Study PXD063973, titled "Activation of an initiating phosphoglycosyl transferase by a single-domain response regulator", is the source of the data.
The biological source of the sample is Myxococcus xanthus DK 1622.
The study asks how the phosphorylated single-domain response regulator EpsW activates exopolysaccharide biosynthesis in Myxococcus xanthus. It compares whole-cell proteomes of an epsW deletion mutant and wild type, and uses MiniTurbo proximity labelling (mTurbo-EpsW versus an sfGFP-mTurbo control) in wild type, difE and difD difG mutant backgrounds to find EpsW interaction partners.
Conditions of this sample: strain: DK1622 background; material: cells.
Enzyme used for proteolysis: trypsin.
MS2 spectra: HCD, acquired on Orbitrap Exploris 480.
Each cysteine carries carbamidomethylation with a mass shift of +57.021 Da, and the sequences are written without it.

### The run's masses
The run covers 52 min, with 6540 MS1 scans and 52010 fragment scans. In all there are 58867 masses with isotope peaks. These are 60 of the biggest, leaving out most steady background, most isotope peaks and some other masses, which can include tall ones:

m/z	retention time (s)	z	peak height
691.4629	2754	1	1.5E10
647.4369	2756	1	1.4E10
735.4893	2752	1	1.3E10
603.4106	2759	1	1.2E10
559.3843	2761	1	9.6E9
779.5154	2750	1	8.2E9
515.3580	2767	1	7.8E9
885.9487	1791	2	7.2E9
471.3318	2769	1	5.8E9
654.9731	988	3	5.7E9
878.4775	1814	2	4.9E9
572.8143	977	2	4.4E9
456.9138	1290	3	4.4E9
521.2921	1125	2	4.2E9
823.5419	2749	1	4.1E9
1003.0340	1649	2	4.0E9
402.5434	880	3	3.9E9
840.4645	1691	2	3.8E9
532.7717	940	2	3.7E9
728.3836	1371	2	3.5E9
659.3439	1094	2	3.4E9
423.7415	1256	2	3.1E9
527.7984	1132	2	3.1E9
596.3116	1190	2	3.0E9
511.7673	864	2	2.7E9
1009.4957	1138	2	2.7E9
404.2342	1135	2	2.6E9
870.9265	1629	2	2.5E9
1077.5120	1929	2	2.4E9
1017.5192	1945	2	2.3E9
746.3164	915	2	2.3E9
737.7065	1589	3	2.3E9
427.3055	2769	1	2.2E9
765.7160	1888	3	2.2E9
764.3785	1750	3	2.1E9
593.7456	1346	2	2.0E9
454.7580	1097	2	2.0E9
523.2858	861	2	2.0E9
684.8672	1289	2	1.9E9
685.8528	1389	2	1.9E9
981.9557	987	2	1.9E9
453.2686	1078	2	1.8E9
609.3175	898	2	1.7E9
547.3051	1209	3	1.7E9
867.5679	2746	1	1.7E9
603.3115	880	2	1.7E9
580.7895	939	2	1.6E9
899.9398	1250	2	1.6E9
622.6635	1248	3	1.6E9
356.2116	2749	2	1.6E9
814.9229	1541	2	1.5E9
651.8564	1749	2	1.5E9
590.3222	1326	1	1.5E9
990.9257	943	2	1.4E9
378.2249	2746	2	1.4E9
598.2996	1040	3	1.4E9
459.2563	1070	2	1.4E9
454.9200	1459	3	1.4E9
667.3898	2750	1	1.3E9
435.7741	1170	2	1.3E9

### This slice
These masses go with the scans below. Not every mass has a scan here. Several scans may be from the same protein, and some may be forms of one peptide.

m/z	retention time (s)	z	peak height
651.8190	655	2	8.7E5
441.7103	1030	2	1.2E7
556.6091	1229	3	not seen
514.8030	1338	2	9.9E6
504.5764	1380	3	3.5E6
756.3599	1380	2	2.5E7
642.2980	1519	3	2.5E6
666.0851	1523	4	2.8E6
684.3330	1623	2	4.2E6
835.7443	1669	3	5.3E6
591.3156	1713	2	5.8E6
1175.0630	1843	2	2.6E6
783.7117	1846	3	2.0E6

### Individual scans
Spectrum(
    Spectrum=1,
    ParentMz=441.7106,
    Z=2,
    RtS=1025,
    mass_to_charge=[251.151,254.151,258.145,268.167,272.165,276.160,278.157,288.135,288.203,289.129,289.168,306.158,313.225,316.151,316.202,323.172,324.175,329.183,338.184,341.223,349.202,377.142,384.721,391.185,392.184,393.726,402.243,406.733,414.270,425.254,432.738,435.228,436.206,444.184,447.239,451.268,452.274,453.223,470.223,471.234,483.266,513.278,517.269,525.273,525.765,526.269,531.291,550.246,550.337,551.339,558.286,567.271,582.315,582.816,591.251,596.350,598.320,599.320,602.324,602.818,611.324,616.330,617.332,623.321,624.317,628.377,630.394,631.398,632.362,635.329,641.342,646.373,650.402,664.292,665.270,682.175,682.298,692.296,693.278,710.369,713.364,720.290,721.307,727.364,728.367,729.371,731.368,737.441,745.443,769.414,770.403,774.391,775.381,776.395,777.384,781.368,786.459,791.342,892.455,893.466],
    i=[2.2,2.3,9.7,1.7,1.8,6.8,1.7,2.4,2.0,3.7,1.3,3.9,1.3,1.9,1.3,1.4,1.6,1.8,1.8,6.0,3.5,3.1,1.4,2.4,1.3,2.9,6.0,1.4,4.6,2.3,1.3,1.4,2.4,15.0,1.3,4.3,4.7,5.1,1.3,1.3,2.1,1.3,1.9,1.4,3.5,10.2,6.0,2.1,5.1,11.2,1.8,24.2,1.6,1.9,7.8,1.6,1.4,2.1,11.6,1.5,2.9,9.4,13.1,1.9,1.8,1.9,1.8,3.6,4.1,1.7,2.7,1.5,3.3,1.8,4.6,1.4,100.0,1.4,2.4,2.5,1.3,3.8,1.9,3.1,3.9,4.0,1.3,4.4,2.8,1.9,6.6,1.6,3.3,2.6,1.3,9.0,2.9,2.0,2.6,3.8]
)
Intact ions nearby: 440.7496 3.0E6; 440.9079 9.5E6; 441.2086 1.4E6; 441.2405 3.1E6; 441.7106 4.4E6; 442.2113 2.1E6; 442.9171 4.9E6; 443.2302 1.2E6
Shortlist:
1. TVDNFMR - high, 99%
Protein: DNA-binding response regulator (MXAN_1349, Q1DCL7)
Peak identities: 682.298 = y(5); 567.271 = y(4); 781.368 = y(6); 453.223 = y(3); 665.270 = y(5)-17; 306.158 = y(2); 289.129 = y(2)-17; 436.206 = y(3)-17; 391.185 = y(6)^2; 550.246 = y(4)-17; 316.151 = b(3); 664.292 = y(5)-18
Further peaks fit a co-eluting peptide: RGDDFEAELNR (3+, m/z 441.21): 402.243 = y(3); 444.184 = b(4); 531.291 = y(4); 591.251 = b(5); 602.324 = y(5); 720.290 = b(6); 731.368 = y(6)

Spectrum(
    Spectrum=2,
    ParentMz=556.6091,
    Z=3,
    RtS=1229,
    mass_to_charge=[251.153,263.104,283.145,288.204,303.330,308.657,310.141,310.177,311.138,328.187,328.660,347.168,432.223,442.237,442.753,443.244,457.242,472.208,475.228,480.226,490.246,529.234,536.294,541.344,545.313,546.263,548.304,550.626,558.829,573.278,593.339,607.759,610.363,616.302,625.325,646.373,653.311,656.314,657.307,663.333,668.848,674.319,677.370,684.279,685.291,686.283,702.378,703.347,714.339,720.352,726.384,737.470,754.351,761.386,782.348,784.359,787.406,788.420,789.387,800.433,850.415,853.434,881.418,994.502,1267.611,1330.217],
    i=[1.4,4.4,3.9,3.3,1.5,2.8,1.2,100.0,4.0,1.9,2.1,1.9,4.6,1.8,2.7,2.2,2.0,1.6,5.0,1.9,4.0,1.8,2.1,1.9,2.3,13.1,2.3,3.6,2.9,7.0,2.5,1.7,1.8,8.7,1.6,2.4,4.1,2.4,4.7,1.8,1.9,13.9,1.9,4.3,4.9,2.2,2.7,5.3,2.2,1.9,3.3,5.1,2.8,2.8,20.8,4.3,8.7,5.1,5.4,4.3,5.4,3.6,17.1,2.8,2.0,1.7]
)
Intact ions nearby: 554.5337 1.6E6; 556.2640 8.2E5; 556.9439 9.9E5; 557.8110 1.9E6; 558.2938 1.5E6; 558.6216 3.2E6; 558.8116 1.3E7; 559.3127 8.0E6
Shortlist:
1. RFEGYEVLQAQDGR - high, 99%
Protein: DNA-binding response regulator (MXAN_1349, Q1DCL7)
Peak identities: 782.348 = b(6); 881.418 = b(7); 674.319 = y(6); 546.263 = y(5); 787.406 = y(7); 475.228 = y(4); 653.311 = b(5); 490.246 = b(4); 754.351 = a(6); 994.502 = b(8); 656.314 = y(6)-18; 328.660 = y(6)-18^2; 347.168 = y(3); 529.234 = y(5)-17

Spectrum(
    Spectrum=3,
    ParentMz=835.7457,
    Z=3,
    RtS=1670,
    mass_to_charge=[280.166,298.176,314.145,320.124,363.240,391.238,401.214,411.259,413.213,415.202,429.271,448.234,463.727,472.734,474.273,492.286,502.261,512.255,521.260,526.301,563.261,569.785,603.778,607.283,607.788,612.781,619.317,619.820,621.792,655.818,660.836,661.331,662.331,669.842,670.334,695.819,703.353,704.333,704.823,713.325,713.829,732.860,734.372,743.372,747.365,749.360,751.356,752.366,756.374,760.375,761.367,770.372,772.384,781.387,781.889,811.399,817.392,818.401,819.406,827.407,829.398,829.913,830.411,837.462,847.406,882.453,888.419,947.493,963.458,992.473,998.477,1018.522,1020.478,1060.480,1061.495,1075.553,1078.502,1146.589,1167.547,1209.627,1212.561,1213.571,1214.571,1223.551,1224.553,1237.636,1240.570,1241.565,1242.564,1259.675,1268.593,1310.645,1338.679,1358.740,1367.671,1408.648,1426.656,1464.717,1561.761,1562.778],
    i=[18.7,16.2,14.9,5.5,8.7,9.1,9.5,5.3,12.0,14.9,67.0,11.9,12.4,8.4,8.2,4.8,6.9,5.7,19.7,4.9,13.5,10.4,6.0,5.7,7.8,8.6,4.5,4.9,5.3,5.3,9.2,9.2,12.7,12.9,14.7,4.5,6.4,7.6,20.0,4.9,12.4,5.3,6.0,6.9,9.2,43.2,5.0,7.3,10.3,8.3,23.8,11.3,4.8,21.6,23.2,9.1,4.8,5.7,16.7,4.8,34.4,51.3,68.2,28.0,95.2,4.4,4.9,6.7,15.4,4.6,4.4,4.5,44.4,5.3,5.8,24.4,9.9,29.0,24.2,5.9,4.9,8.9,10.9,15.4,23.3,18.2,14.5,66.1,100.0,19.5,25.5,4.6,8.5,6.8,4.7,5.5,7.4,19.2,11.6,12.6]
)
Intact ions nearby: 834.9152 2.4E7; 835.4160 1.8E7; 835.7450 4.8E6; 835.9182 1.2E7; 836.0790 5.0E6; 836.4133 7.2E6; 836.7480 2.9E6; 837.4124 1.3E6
Shortlist:
1. RYPSAGAGSPPPVTFGDVSVDMAAR - high, 99%
Protein: DNA-binding response regulator (MXAN_1349, Q1DCL7)
Peak identities: 847.406 = b(9); 830.411 = y(8)-18; 829.913 = y(16)^2; 1020.478 = y(10); 749.360 = y(7); 829.398 = b(17)^2; 1268.593 = y(12); 1167.547 = y(11); 781.889 = y(15)^2+i; 781.387 = y(15)^2; 521.260 = b(11)^2; 1464.717 = y(14); 280.166 = PVT-18 internal; 1237.636 = b(13); 819.406 = a(9); 298.176 = PVT internal; 963.458 = y(9); 415.202 = b(9)-18^2; 563.261 = y(5); 669.842 = b(14)^2; 662.331 = y(6); 463.727 = b(10)-18^2; 448.234 = y(4); 1561.761 = y(15); 569.785 = b(12)^2; 660.836 = b(14)-18^2; 661.331 = b(14)-17^2; 1338.679 = b(14); 472.734 = b(10)^2; 760.375 = b(8); 743.372 = b(15)^2; 703.353 = b(7); 734.372 = b(15)-18^2; 512.255 = b(11)-18^2; 320.124 = FGD internal; 732.860 = y(14)^2; 619.820 = b(13)^2+i; 772.384 = y(15)-18^2; 1367.671 = y(13); 992.473 = y(21)-18^2; 619.317 = b(13)^2

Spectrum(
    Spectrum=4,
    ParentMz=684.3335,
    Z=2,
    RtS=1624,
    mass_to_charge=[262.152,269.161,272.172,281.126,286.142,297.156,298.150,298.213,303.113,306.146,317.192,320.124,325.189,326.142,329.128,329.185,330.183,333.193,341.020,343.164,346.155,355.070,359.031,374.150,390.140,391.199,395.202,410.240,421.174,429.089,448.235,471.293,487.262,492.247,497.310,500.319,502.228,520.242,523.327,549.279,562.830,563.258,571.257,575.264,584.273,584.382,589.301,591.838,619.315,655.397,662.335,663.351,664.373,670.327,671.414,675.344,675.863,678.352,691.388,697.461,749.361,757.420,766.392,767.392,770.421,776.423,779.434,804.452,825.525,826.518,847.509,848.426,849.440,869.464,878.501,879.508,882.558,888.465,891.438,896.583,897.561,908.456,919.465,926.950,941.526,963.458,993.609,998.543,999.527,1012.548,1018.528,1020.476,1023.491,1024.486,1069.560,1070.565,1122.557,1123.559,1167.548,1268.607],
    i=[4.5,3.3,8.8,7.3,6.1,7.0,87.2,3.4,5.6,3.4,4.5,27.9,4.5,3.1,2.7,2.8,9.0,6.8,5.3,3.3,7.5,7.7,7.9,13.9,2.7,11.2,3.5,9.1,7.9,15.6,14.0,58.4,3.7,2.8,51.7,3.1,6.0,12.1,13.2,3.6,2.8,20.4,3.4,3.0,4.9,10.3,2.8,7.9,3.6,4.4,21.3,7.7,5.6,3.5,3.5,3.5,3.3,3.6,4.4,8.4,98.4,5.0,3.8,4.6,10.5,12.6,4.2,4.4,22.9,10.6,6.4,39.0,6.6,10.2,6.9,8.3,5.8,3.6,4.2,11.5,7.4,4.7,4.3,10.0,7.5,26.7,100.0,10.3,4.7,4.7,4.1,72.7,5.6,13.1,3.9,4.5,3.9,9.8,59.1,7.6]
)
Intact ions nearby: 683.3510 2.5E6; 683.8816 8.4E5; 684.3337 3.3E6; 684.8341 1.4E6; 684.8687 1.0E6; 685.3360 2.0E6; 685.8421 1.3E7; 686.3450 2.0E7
Relative to scan 3, the neutral mass is about 1137.56 Da lighter. The peaks in common include scan 3's y(4), y(5), y(6), y(7), y(9), y(10), y(11) and y(12).
Shortlist:
1. VTFGDVSVDMAAR - high, 99%
Protein: DNA-binding response regulator (MXAN_1349, Q1DCL7)
Peak identities: 749.361 = y(7); 1020.476 = y(10); 1167.548 = y(11); 848.426 = y(8); 320.124 = FGD internal; 963.458 = y(9); 662.335 = y(6); 563.258 = y(5); 448.235 = y(4); 520.242 = b(5); 330.183 = b(3)-18; 421.174 = TFGD internal; 1268.607 = y(12); 502.228 = b(5)-18; 584.273 = y(11)^2; 317.192 = y(3); 619.315 = b(6); 306.146 = TFG internal; 575.264 = y(11)-18^2; 492.247 = a(5)

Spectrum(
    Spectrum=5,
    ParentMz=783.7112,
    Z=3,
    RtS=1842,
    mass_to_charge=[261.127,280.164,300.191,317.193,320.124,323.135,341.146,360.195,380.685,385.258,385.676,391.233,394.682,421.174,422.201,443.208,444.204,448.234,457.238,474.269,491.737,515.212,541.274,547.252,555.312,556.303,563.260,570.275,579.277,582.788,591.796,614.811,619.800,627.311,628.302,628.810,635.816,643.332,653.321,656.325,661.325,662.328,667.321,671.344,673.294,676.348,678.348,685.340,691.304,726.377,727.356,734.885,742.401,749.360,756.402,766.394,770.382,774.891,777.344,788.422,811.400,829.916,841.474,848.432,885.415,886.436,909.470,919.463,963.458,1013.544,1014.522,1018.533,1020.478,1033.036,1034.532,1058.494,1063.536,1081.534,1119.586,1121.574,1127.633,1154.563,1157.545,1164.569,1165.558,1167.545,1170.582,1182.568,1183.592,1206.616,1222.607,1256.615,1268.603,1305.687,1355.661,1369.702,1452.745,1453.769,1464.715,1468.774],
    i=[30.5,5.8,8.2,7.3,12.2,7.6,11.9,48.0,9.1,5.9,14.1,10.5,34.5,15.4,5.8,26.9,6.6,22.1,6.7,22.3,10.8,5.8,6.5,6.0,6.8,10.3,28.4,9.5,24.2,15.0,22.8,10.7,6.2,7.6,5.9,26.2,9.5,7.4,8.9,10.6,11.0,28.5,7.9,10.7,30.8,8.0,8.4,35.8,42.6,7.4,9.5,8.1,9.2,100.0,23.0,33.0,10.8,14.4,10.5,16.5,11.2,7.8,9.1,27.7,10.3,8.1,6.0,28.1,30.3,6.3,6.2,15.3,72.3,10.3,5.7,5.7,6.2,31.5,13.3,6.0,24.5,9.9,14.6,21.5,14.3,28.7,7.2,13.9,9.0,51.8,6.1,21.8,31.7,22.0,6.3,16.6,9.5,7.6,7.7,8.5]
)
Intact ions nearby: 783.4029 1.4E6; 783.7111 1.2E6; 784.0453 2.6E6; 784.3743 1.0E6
Against scan 3, the neutral mass is about 156.10 Da lighter. The peaks in common include that scan's y(6), y(7), y(9), y(10), y(11), y(12), y(14) and y(16)^2. Moved by the same mass: scan 3's b(7) to 547.252 (b(6) here), b(9) to 691.304 (b(8) here), b(13) to 1081.534 (b(12) here), b(14) to 1182.568 (b(13) here).
Shortlist:
1. YPSAGAGSPPPVTFGDVSVDMAAR - fairly high, 95%
Protein: DNA-binding response regulator (MXAN_1349, Q1DCL7)
Peak identities: 749.360 = y(7); 1020.478 = y(10); 691.304 = b(8); 1268.603 = y(12); 1081.534 = b(12); 673.294 = b(8)-18; 261.127 = b(2); 963.458 = y(9); 1167.545 = y(11); 662.328 = y(6); 563.260 = y(5); 848.432 = y(8); 448.234 = y(4); 1164.569 = b(13)-18; 421.174 = TFGD internal; 1182.568 = b(13); 320.124 = FGD internal; 391.233 = PPPV internal; 885.415 = b(10); 829.916 = y(16)^2; 1464.715 = y(14); 317.193 = y(3); 547.252 = b(6)
Further peaks fit a co-eluting peptide: M(ox)LVSTVMSNIGLER (2+, m/z 783.40): 360.195 = b(3); 474.269 = y(4); 788.422 = y(7); 919.463 = y(8); 1018.533 = y(9); 1119.586 = y(10); 1206.616 = y(11); 1305.687 = y(12)

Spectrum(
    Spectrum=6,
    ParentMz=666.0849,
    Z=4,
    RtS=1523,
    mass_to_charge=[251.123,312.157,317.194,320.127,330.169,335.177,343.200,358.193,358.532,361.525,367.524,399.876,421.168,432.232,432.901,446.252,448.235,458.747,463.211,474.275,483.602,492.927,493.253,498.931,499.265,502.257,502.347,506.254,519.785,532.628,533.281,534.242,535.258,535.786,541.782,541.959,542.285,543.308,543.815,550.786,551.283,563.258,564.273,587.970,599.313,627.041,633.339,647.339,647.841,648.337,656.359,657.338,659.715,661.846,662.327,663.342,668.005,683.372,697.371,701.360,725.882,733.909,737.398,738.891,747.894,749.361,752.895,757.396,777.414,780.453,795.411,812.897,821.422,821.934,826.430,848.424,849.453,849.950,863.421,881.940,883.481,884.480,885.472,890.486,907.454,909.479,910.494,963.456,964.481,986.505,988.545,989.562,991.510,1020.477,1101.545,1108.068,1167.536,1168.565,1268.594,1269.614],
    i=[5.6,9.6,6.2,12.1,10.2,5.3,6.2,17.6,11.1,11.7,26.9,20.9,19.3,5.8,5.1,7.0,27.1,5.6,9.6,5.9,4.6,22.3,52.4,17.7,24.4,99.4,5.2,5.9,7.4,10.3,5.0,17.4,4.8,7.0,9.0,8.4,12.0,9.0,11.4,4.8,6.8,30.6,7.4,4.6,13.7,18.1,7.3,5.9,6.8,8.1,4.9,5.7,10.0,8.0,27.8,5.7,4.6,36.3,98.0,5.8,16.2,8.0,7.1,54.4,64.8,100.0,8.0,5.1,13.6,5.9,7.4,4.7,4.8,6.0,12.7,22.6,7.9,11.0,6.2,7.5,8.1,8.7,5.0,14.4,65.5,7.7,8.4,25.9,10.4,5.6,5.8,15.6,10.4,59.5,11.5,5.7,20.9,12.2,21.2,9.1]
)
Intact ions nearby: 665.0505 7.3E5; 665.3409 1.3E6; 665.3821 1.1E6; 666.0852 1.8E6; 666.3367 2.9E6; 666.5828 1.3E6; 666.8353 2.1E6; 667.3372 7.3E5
Compared with scan 3, the neutral mass is about 156.10 Da heavier. Recurring here: that scan's y(4), y(5), y(6), y(7), y(9), y(10), y(11) and y(12). Shifted by that mass, divided by the ion's charge: scan 3's b(10)^2 to 550.786 (b(11)^2 here), b(11)^2 to 599.313 (b(12)^2 here), b(12)^2 to 647.841 (b(13)^2 here), b(13)^2 to 697.371 (b(14)^2 here), b(14)^2 to 747.894 (b(15)^2 here).
Shortlist:
1. RRYPSAGAGSPPPVTFGDVSVDMAAR - high, 99%
Protein: DNA-binding response regulator (MXAN_1349, Q1DCL7)
Peak identities: 749.361 = y(7); 502.257 = b(10)^2; 697.371 = b(14)^2; 907.454 = b(18)^2; 747.894 = b(15)^2; 1020.477 = y(10); 738.891 = b(15)-18^2; 493.253 = b(10)-18^2; 563.258 = y(5); 662.327 = y(6); 448.235 = y(4); 367.524 = b(11)^3; 963.456 = y(9); 499.265 = b(15)^3+i; 848.424 = y(8); 1268.594 = y(12); 399.876 = b(12)^3; 1167.536 = y(11); 498.931 = b(15)^3; 599.313 = b(12)^2; 320.127 = FGD internal; 542.285 = b(11)-18^2+i; 849.950 = b(17)^2; 991.510 = b(20)-18^2; 541.782 = b(11)-18^2; 648.337 = b(13)^2+i; 647.841 = b(13)^2; 317.194 = y(3); 432.232 = b(13)^3; 458.747 = b(9)^2; 335.177 = b(10)^3; 550.786 = b(11)^2; 821.422 = b(16)^2

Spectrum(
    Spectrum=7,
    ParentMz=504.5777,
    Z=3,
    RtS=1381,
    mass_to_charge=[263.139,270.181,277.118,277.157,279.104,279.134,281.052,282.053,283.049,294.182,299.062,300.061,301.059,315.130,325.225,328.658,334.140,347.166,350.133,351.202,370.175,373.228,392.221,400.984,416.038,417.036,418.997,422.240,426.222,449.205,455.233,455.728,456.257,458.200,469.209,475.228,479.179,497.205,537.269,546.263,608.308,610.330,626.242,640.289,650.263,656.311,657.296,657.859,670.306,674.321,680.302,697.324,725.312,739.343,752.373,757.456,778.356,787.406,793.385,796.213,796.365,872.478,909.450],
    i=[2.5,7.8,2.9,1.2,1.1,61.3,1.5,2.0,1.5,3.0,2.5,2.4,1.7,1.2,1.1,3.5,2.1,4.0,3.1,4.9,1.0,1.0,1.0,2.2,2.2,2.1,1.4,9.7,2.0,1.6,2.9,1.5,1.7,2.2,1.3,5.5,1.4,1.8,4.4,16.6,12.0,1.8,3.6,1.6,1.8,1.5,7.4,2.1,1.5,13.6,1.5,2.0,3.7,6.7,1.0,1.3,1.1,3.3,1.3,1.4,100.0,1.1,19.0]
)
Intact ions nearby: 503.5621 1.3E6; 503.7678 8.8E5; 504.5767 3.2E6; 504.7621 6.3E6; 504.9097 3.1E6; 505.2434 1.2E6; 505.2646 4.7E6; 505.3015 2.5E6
Against scan 2, this peptide measures about 156.09 Da lighter. Shared peaks include scan 2's y(3), y(4), y(5), y(6) and y(7). Moved by the same mass: scan 2's b(5) to 497.205 (b(4) here), b(6) to 626.242 (b(5) here), b(7) to 725.312 (b(6) here).
Shortlist:
1. FEGYEVLQAQDGR - high, 99%
Protein: DNA-binding response regulator (MXAN_1349, Q1DCL7)
Peak identities: 546.263 = y(5); 674.321 = y(6); 657.296 = y(6)-17; 475.228 = y(4); 347.166 = y(3); 725.312 = b(6); 626.242 = b(5); 328.658 = y(6)-18^2; 787.406 = y(7); 277.118 = b(2); 458.200 = y(4)-17; 334.140 = b(3); 497.205 = b(4); 656.311 = y(6)-18; 469.209 = a(4)
Further peaks fit a co-eluting peptide: VLGMADAGFK (2+, m/z 504.76): 270.181 = b(3); 294.182 = y(2); 351.202 = y(3); 422.240 = y(4); 537.269 = y(5); 608.308 = y(6); 739.343 = y(7); 796.365 = y(8); 909.450 = y(9)

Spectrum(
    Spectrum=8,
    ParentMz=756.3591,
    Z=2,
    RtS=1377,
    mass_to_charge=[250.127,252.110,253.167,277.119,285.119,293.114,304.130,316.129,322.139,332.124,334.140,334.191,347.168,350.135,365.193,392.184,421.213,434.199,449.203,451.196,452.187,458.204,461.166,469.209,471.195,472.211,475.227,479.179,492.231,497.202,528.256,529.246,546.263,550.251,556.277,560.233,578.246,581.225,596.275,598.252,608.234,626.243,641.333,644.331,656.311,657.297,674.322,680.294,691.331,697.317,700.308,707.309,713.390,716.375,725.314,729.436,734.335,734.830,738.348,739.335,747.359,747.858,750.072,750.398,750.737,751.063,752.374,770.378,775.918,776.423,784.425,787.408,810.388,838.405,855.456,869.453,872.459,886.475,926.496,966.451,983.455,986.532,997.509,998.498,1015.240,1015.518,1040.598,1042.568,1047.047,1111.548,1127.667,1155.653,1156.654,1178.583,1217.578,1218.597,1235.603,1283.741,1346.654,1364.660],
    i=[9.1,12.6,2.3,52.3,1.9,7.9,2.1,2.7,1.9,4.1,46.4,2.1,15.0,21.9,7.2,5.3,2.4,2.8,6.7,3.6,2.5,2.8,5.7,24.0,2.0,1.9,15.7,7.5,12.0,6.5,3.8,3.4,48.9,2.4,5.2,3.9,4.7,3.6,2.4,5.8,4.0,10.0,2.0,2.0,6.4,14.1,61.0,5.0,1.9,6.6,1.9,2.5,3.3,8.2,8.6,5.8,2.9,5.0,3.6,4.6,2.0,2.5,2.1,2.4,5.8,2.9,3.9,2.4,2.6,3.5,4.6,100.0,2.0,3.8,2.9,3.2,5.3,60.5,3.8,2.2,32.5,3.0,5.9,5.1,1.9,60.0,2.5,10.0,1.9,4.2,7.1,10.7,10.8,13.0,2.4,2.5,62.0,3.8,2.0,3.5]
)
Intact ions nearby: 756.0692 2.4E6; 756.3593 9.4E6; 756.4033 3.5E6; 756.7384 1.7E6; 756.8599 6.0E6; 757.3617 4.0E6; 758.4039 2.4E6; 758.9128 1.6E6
The same neutral mass as scan 7, in a different charge state and at about the same time. Shared peaks include that scan's b(4), b(5), b(6), y(3), y(4), y(5), y(6) and y(7).
Shortlist:
1. FEGYEVLQAQDGR - high, 99%
Protein: DNA-binding response regulator (MXAN_1349, Q1DCL7)
Peak identities: 787.408 = y(7); 1235.603 = y(11); 674.322 = y(6); 886.475 = y(8); 1015.518 = y(9); 277.119 = b(2); 546.263 = y(5); 334.140 = b(3); 469.209 = a(4); 350.135 = EGY internal; 475.227 = y(4); 347.168 = y(3); 657.297 = y(6)-17; 1178.583 = y(10); 626.243 = b(5); 725.314 = b(6); 293.114 = YE internal; 479.179 = EGYE internal; 449.203 = GYEV internal; 697.317 = a(6); 497.202 = b(4); 656.311 = y(6)-18; 997.509 = y(9)-18; 598.252 = a(5); 392.184 = YEV internal; 998.498 = y(9)-17; 332.124 = EGY-18 internal; 608.234 = b(5)-18; 528.256 = y(5)-18; 838.405 = b(7); 869.453 = y(8)-17; 458.204 = y(4)-17; 316.129 = b(3)-18; 707.309 = b(6)-18; 747.858 = precursor-18^2+i; 770.378 = y(7)-17; 966.451 = b(8); 747.359 = precursor-18^2
Further peaks fit a co-eluting peptide: IRFPSDVGLGIKPVSHEGSDR (3+, m/z 756.07): 434.199 = y(4); 716.375 = b(6); 872.459 = b(8); 983.455 = y(9); 1042.568 = b(10); 1111.548 = y(10); 1155.653 = b(11); 1283.741 = b(12)

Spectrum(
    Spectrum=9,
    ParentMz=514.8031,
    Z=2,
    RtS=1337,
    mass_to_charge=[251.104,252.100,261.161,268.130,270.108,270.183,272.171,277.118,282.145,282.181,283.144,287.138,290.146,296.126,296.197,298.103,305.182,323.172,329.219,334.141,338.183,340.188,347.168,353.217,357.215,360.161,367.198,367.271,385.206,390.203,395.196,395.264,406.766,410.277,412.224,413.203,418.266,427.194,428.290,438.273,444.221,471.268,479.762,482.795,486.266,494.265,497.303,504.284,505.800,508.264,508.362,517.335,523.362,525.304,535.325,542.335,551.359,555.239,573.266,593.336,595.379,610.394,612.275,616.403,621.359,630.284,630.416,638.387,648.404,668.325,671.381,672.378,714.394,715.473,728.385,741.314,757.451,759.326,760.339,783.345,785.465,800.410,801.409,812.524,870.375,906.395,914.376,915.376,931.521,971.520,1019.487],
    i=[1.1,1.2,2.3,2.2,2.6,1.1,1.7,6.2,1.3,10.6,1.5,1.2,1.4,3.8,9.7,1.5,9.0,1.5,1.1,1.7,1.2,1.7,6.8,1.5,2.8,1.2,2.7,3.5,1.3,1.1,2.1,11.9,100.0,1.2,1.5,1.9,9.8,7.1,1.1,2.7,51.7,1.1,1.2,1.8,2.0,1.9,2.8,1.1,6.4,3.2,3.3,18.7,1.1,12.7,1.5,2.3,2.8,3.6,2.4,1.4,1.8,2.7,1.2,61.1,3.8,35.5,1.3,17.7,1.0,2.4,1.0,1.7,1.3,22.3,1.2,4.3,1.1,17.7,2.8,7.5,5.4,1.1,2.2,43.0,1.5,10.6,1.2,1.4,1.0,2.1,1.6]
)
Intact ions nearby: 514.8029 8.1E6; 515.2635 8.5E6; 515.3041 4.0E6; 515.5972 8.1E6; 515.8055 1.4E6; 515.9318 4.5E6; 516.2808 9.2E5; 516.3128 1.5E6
Shortlist:
1. DTPVVVLSAK - high, 99%
Protein: DNA-binding response regulator (MXAN_1349, Q1DCL7)
Peak identities: 406.766 = y(8)^2; 616.403 = y(6); 812.524 = y(8); 715.473 = y(7); 517.335 = y(5); 395.264 = PVVV internal; 418.266 = y(4); 296.197 = PVV internal; 305.182 = y(3); 505.800 = precursor-18^2; 296.126 = b(3)-18; 395.196 = b(4)-18; 494.265 = b(5)-18; 413.203 = b(4); 595.379 = PVVVLS internal; 385.206 = a(4)
Further peaks fit a co-eluting peptide: DKPAILFEGEPGDR (3+, m/z 515.26): 290.146 = y(2); 347.168 = y(3); 444.221 = y(4); 525.304 = b(5); 573.266 = y(5); 630.284 = y(6); 638.387 = b(6); 759.326 = y(7); 906.395 = y(8); 971.520 = b(9); 1019.487 = y(9)

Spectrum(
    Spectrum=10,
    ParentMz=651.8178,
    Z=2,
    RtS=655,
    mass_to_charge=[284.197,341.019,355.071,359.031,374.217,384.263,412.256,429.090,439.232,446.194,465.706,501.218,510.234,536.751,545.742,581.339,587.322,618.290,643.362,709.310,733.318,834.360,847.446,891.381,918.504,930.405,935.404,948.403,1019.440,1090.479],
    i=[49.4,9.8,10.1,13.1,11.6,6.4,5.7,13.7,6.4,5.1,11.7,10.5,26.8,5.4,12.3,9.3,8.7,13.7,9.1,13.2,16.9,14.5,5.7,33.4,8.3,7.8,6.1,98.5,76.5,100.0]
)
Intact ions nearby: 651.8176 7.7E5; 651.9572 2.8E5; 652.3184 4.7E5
Shortlist:
1. VLAAGGTDEDAQR - high, 99%
Protein: histidine kinase (todK, Q1CX03)
Peak identities: 1090.479 = y(11); 948.403 = y(9); 1019.440 = y(10); 284.197 = b(3); 891.381 = y(8); 733.318 = y(6); 834.360 = y(7); 618.290 = y(5); 545.742 = y(11)^2; 374.217 = y(3); 501.218 = y(10)-18^2; 384.263 = a(5); 412.256 = b(5); 446.194 = y(8)^2

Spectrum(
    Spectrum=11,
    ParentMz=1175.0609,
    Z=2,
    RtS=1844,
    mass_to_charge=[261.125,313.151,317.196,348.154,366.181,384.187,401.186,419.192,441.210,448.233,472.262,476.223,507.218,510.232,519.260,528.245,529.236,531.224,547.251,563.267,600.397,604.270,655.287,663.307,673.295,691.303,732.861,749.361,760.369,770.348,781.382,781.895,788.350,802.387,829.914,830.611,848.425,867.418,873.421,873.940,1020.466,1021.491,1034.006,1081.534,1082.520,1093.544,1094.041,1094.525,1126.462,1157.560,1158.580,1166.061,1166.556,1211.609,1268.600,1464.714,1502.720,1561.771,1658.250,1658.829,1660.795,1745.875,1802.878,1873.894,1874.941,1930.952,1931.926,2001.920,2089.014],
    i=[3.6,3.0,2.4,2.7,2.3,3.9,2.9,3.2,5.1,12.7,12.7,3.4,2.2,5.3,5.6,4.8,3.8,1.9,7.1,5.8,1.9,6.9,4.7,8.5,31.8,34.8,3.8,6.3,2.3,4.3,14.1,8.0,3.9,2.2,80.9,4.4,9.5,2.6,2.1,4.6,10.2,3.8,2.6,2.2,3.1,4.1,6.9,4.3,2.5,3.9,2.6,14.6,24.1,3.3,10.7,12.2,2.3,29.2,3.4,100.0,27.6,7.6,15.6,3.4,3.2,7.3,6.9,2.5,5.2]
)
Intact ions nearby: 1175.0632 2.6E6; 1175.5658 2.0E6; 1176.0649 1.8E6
Same neutral mass as scan 5, in a different charge state and at about the same time. The peaks in common include scan 5's y(4), y(5), y(7), y(8), y(10), y(12), y(14) and y(16)^2.
Shortlist:
1. YPSAGAGSPPPVTFGDVSVDMAAR - high, 99%
Protein: DNA-binding response regulator (MXAN_1349, Q1DCL7)
Peak identities: 1658.829 = y(16); 829.914 = y(16)^2; 691.303 = b(8); 673.295 = b(8)-18; 1561.771 = y(15); 1166.556 = precursor-17^2; 1802.878 = y(18); 1166.061 = precursor-18^2; 781.382 = y(15)^2; 448.233 = y(4); 1464.714 = y(14); 1268.600 = y(12); 1020.466 = y(10); 848.425 = y(8); 663.307 = a(8); 1745.875 = y(17); 1930.952 = y(20); 547.251 = b(6); 1094.041 = y(23)^2+i; 604.270 = b(7); 749.361 = y(7); 563.267 = y(5); 519.260 = a(6); 2089.014 = y(22); 441.210 = PSAGAG internal; 770.348 = b(9)-18; 1093.544 = y(23)^2; 788.350 = b(9); 384.187 = PSAGA internal; 732.861 = y(14)^2; 529.236 = b(6)-18; 261.125 = b(2); 1873.894 = y(19); 476.223 = b(5); 419.192 = b(4); 313.151 = PSAG internal; 401.186 = b(4)-18; 348.154 = b(3); 317.196 = y(3); 1081.534 = b(12); 873.421 = y(17)^2

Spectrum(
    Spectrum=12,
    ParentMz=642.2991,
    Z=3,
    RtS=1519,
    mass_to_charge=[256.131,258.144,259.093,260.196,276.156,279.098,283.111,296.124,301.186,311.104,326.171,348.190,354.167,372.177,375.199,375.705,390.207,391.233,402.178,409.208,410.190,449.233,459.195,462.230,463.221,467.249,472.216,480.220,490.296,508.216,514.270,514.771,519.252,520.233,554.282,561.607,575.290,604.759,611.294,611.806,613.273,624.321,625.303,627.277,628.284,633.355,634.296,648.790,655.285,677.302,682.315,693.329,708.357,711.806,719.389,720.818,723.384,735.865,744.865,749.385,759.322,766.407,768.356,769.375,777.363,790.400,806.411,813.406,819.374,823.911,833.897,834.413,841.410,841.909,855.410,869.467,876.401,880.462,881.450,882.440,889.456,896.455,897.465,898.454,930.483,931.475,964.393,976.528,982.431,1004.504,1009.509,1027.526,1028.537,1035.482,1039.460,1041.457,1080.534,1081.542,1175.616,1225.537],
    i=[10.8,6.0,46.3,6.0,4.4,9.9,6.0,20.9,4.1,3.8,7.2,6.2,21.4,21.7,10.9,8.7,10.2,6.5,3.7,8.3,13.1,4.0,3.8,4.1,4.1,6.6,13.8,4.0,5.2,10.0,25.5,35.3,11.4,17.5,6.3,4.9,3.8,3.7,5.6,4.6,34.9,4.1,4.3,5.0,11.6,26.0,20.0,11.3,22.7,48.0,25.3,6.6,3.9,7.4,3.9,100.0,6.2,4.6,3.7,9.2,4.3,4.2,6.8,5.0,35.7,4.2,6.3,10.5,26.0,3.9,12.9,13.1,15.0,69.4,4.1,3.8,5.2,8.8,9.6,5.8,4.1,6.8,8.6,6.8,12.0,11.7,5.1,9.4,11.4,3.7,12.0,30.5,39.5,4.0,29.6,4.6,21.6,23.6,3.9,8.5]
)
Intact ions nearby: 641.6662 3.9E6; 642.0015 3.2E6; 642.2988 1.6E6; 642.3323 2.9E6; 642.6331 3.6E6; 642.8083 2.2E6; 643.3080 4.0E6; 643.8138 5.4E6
Shortlist:
1. EELLSGAWGYHYEGSAR - high, 99%
Protein: DNA-binding response regulator (MXAN_1349, Q1DCL7)
Peak identities: 720.818 = y(13)^2; 677.302 = y(12)^2; 259.093 = b(2); 777.363 = y(14)^2; 613.273 = y(10)^2; 1039.460 = y(9); 819.374 = y(7); 682.315 = y(6); 372.177 = b(3); 354.167 = b(3)-18; 520.233 = y(9)^2; 410.190 = y(7)^2; 833.897 = y(15)^2; 982.431 = y(8); 519.252 = y(5); 648.790 = y(11)^2; 390.207 = y(4); 1225.537 = y(10); 711.806 = y(13)-18^2; 467.249 = b(4)-18; 554.282 = b(5)-18; 258.144 = LSG internal; 604.759 = y(10)-17^2; 402.178 = SGAW internal

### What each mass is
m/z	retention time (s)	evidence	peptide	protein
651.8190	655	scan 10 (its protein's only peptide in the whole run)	VLAAGGTDEDAQR	todK (rests on one peptide)
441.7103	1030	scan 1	TVDNFMR	DNA-binding response regulator (Q1DCL7)
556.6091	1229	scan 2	RFEGYEVLQAQDGR	DNA-binding response regulator (Q1DCL7)
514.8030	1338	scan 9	DTPVVVLSAK	DNA-binding response regulator (Q1DCL7)
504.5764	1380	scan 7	FEGYEVLQAQDGR	DNA-binding response regulator (Q1DCL7)
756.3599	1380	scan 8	FEGYEVLQAQDGR	DNA-binding response regulator (Q1DCL7)
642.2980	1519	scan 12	EELLSGAWGYHYEGSAR	DNA-binding response regulator (Q1DCL7)
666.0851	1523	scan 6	RRYPSAGAGSPPPVTFGDVSVDMAAR	DNA-binding response regulator (Q1DCL7)
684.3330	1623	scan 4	VTFGDVSVDMAAR	DNA-binding response regulator (Q1DCL7)
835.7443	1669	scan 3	RYPSAGAGSPPPVTFGDVSVDMAAR	DNA-binding response regulator (Q1DCL7)
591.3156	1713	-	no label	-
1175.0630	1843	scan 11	YPSAGAGSPPPVTFGDVSVDMAAR	DNA-binding response regulator (Q1DCL7)
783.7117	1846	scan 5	YPSAGAGSPPPVTFGDVSVDMAAR	DNA-binding response regulator (Q1DCL7)

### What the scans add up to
- Scans 1, 2, 3, 4, 5, 6, 7, 8, 9, 11 and 12: 9 peptides of DNA-binding response regulator (MXAN_1349, Q1DCL7). These scans cover residues 26-39, 77-86, 123-148 and 181-204 of its 232 residues.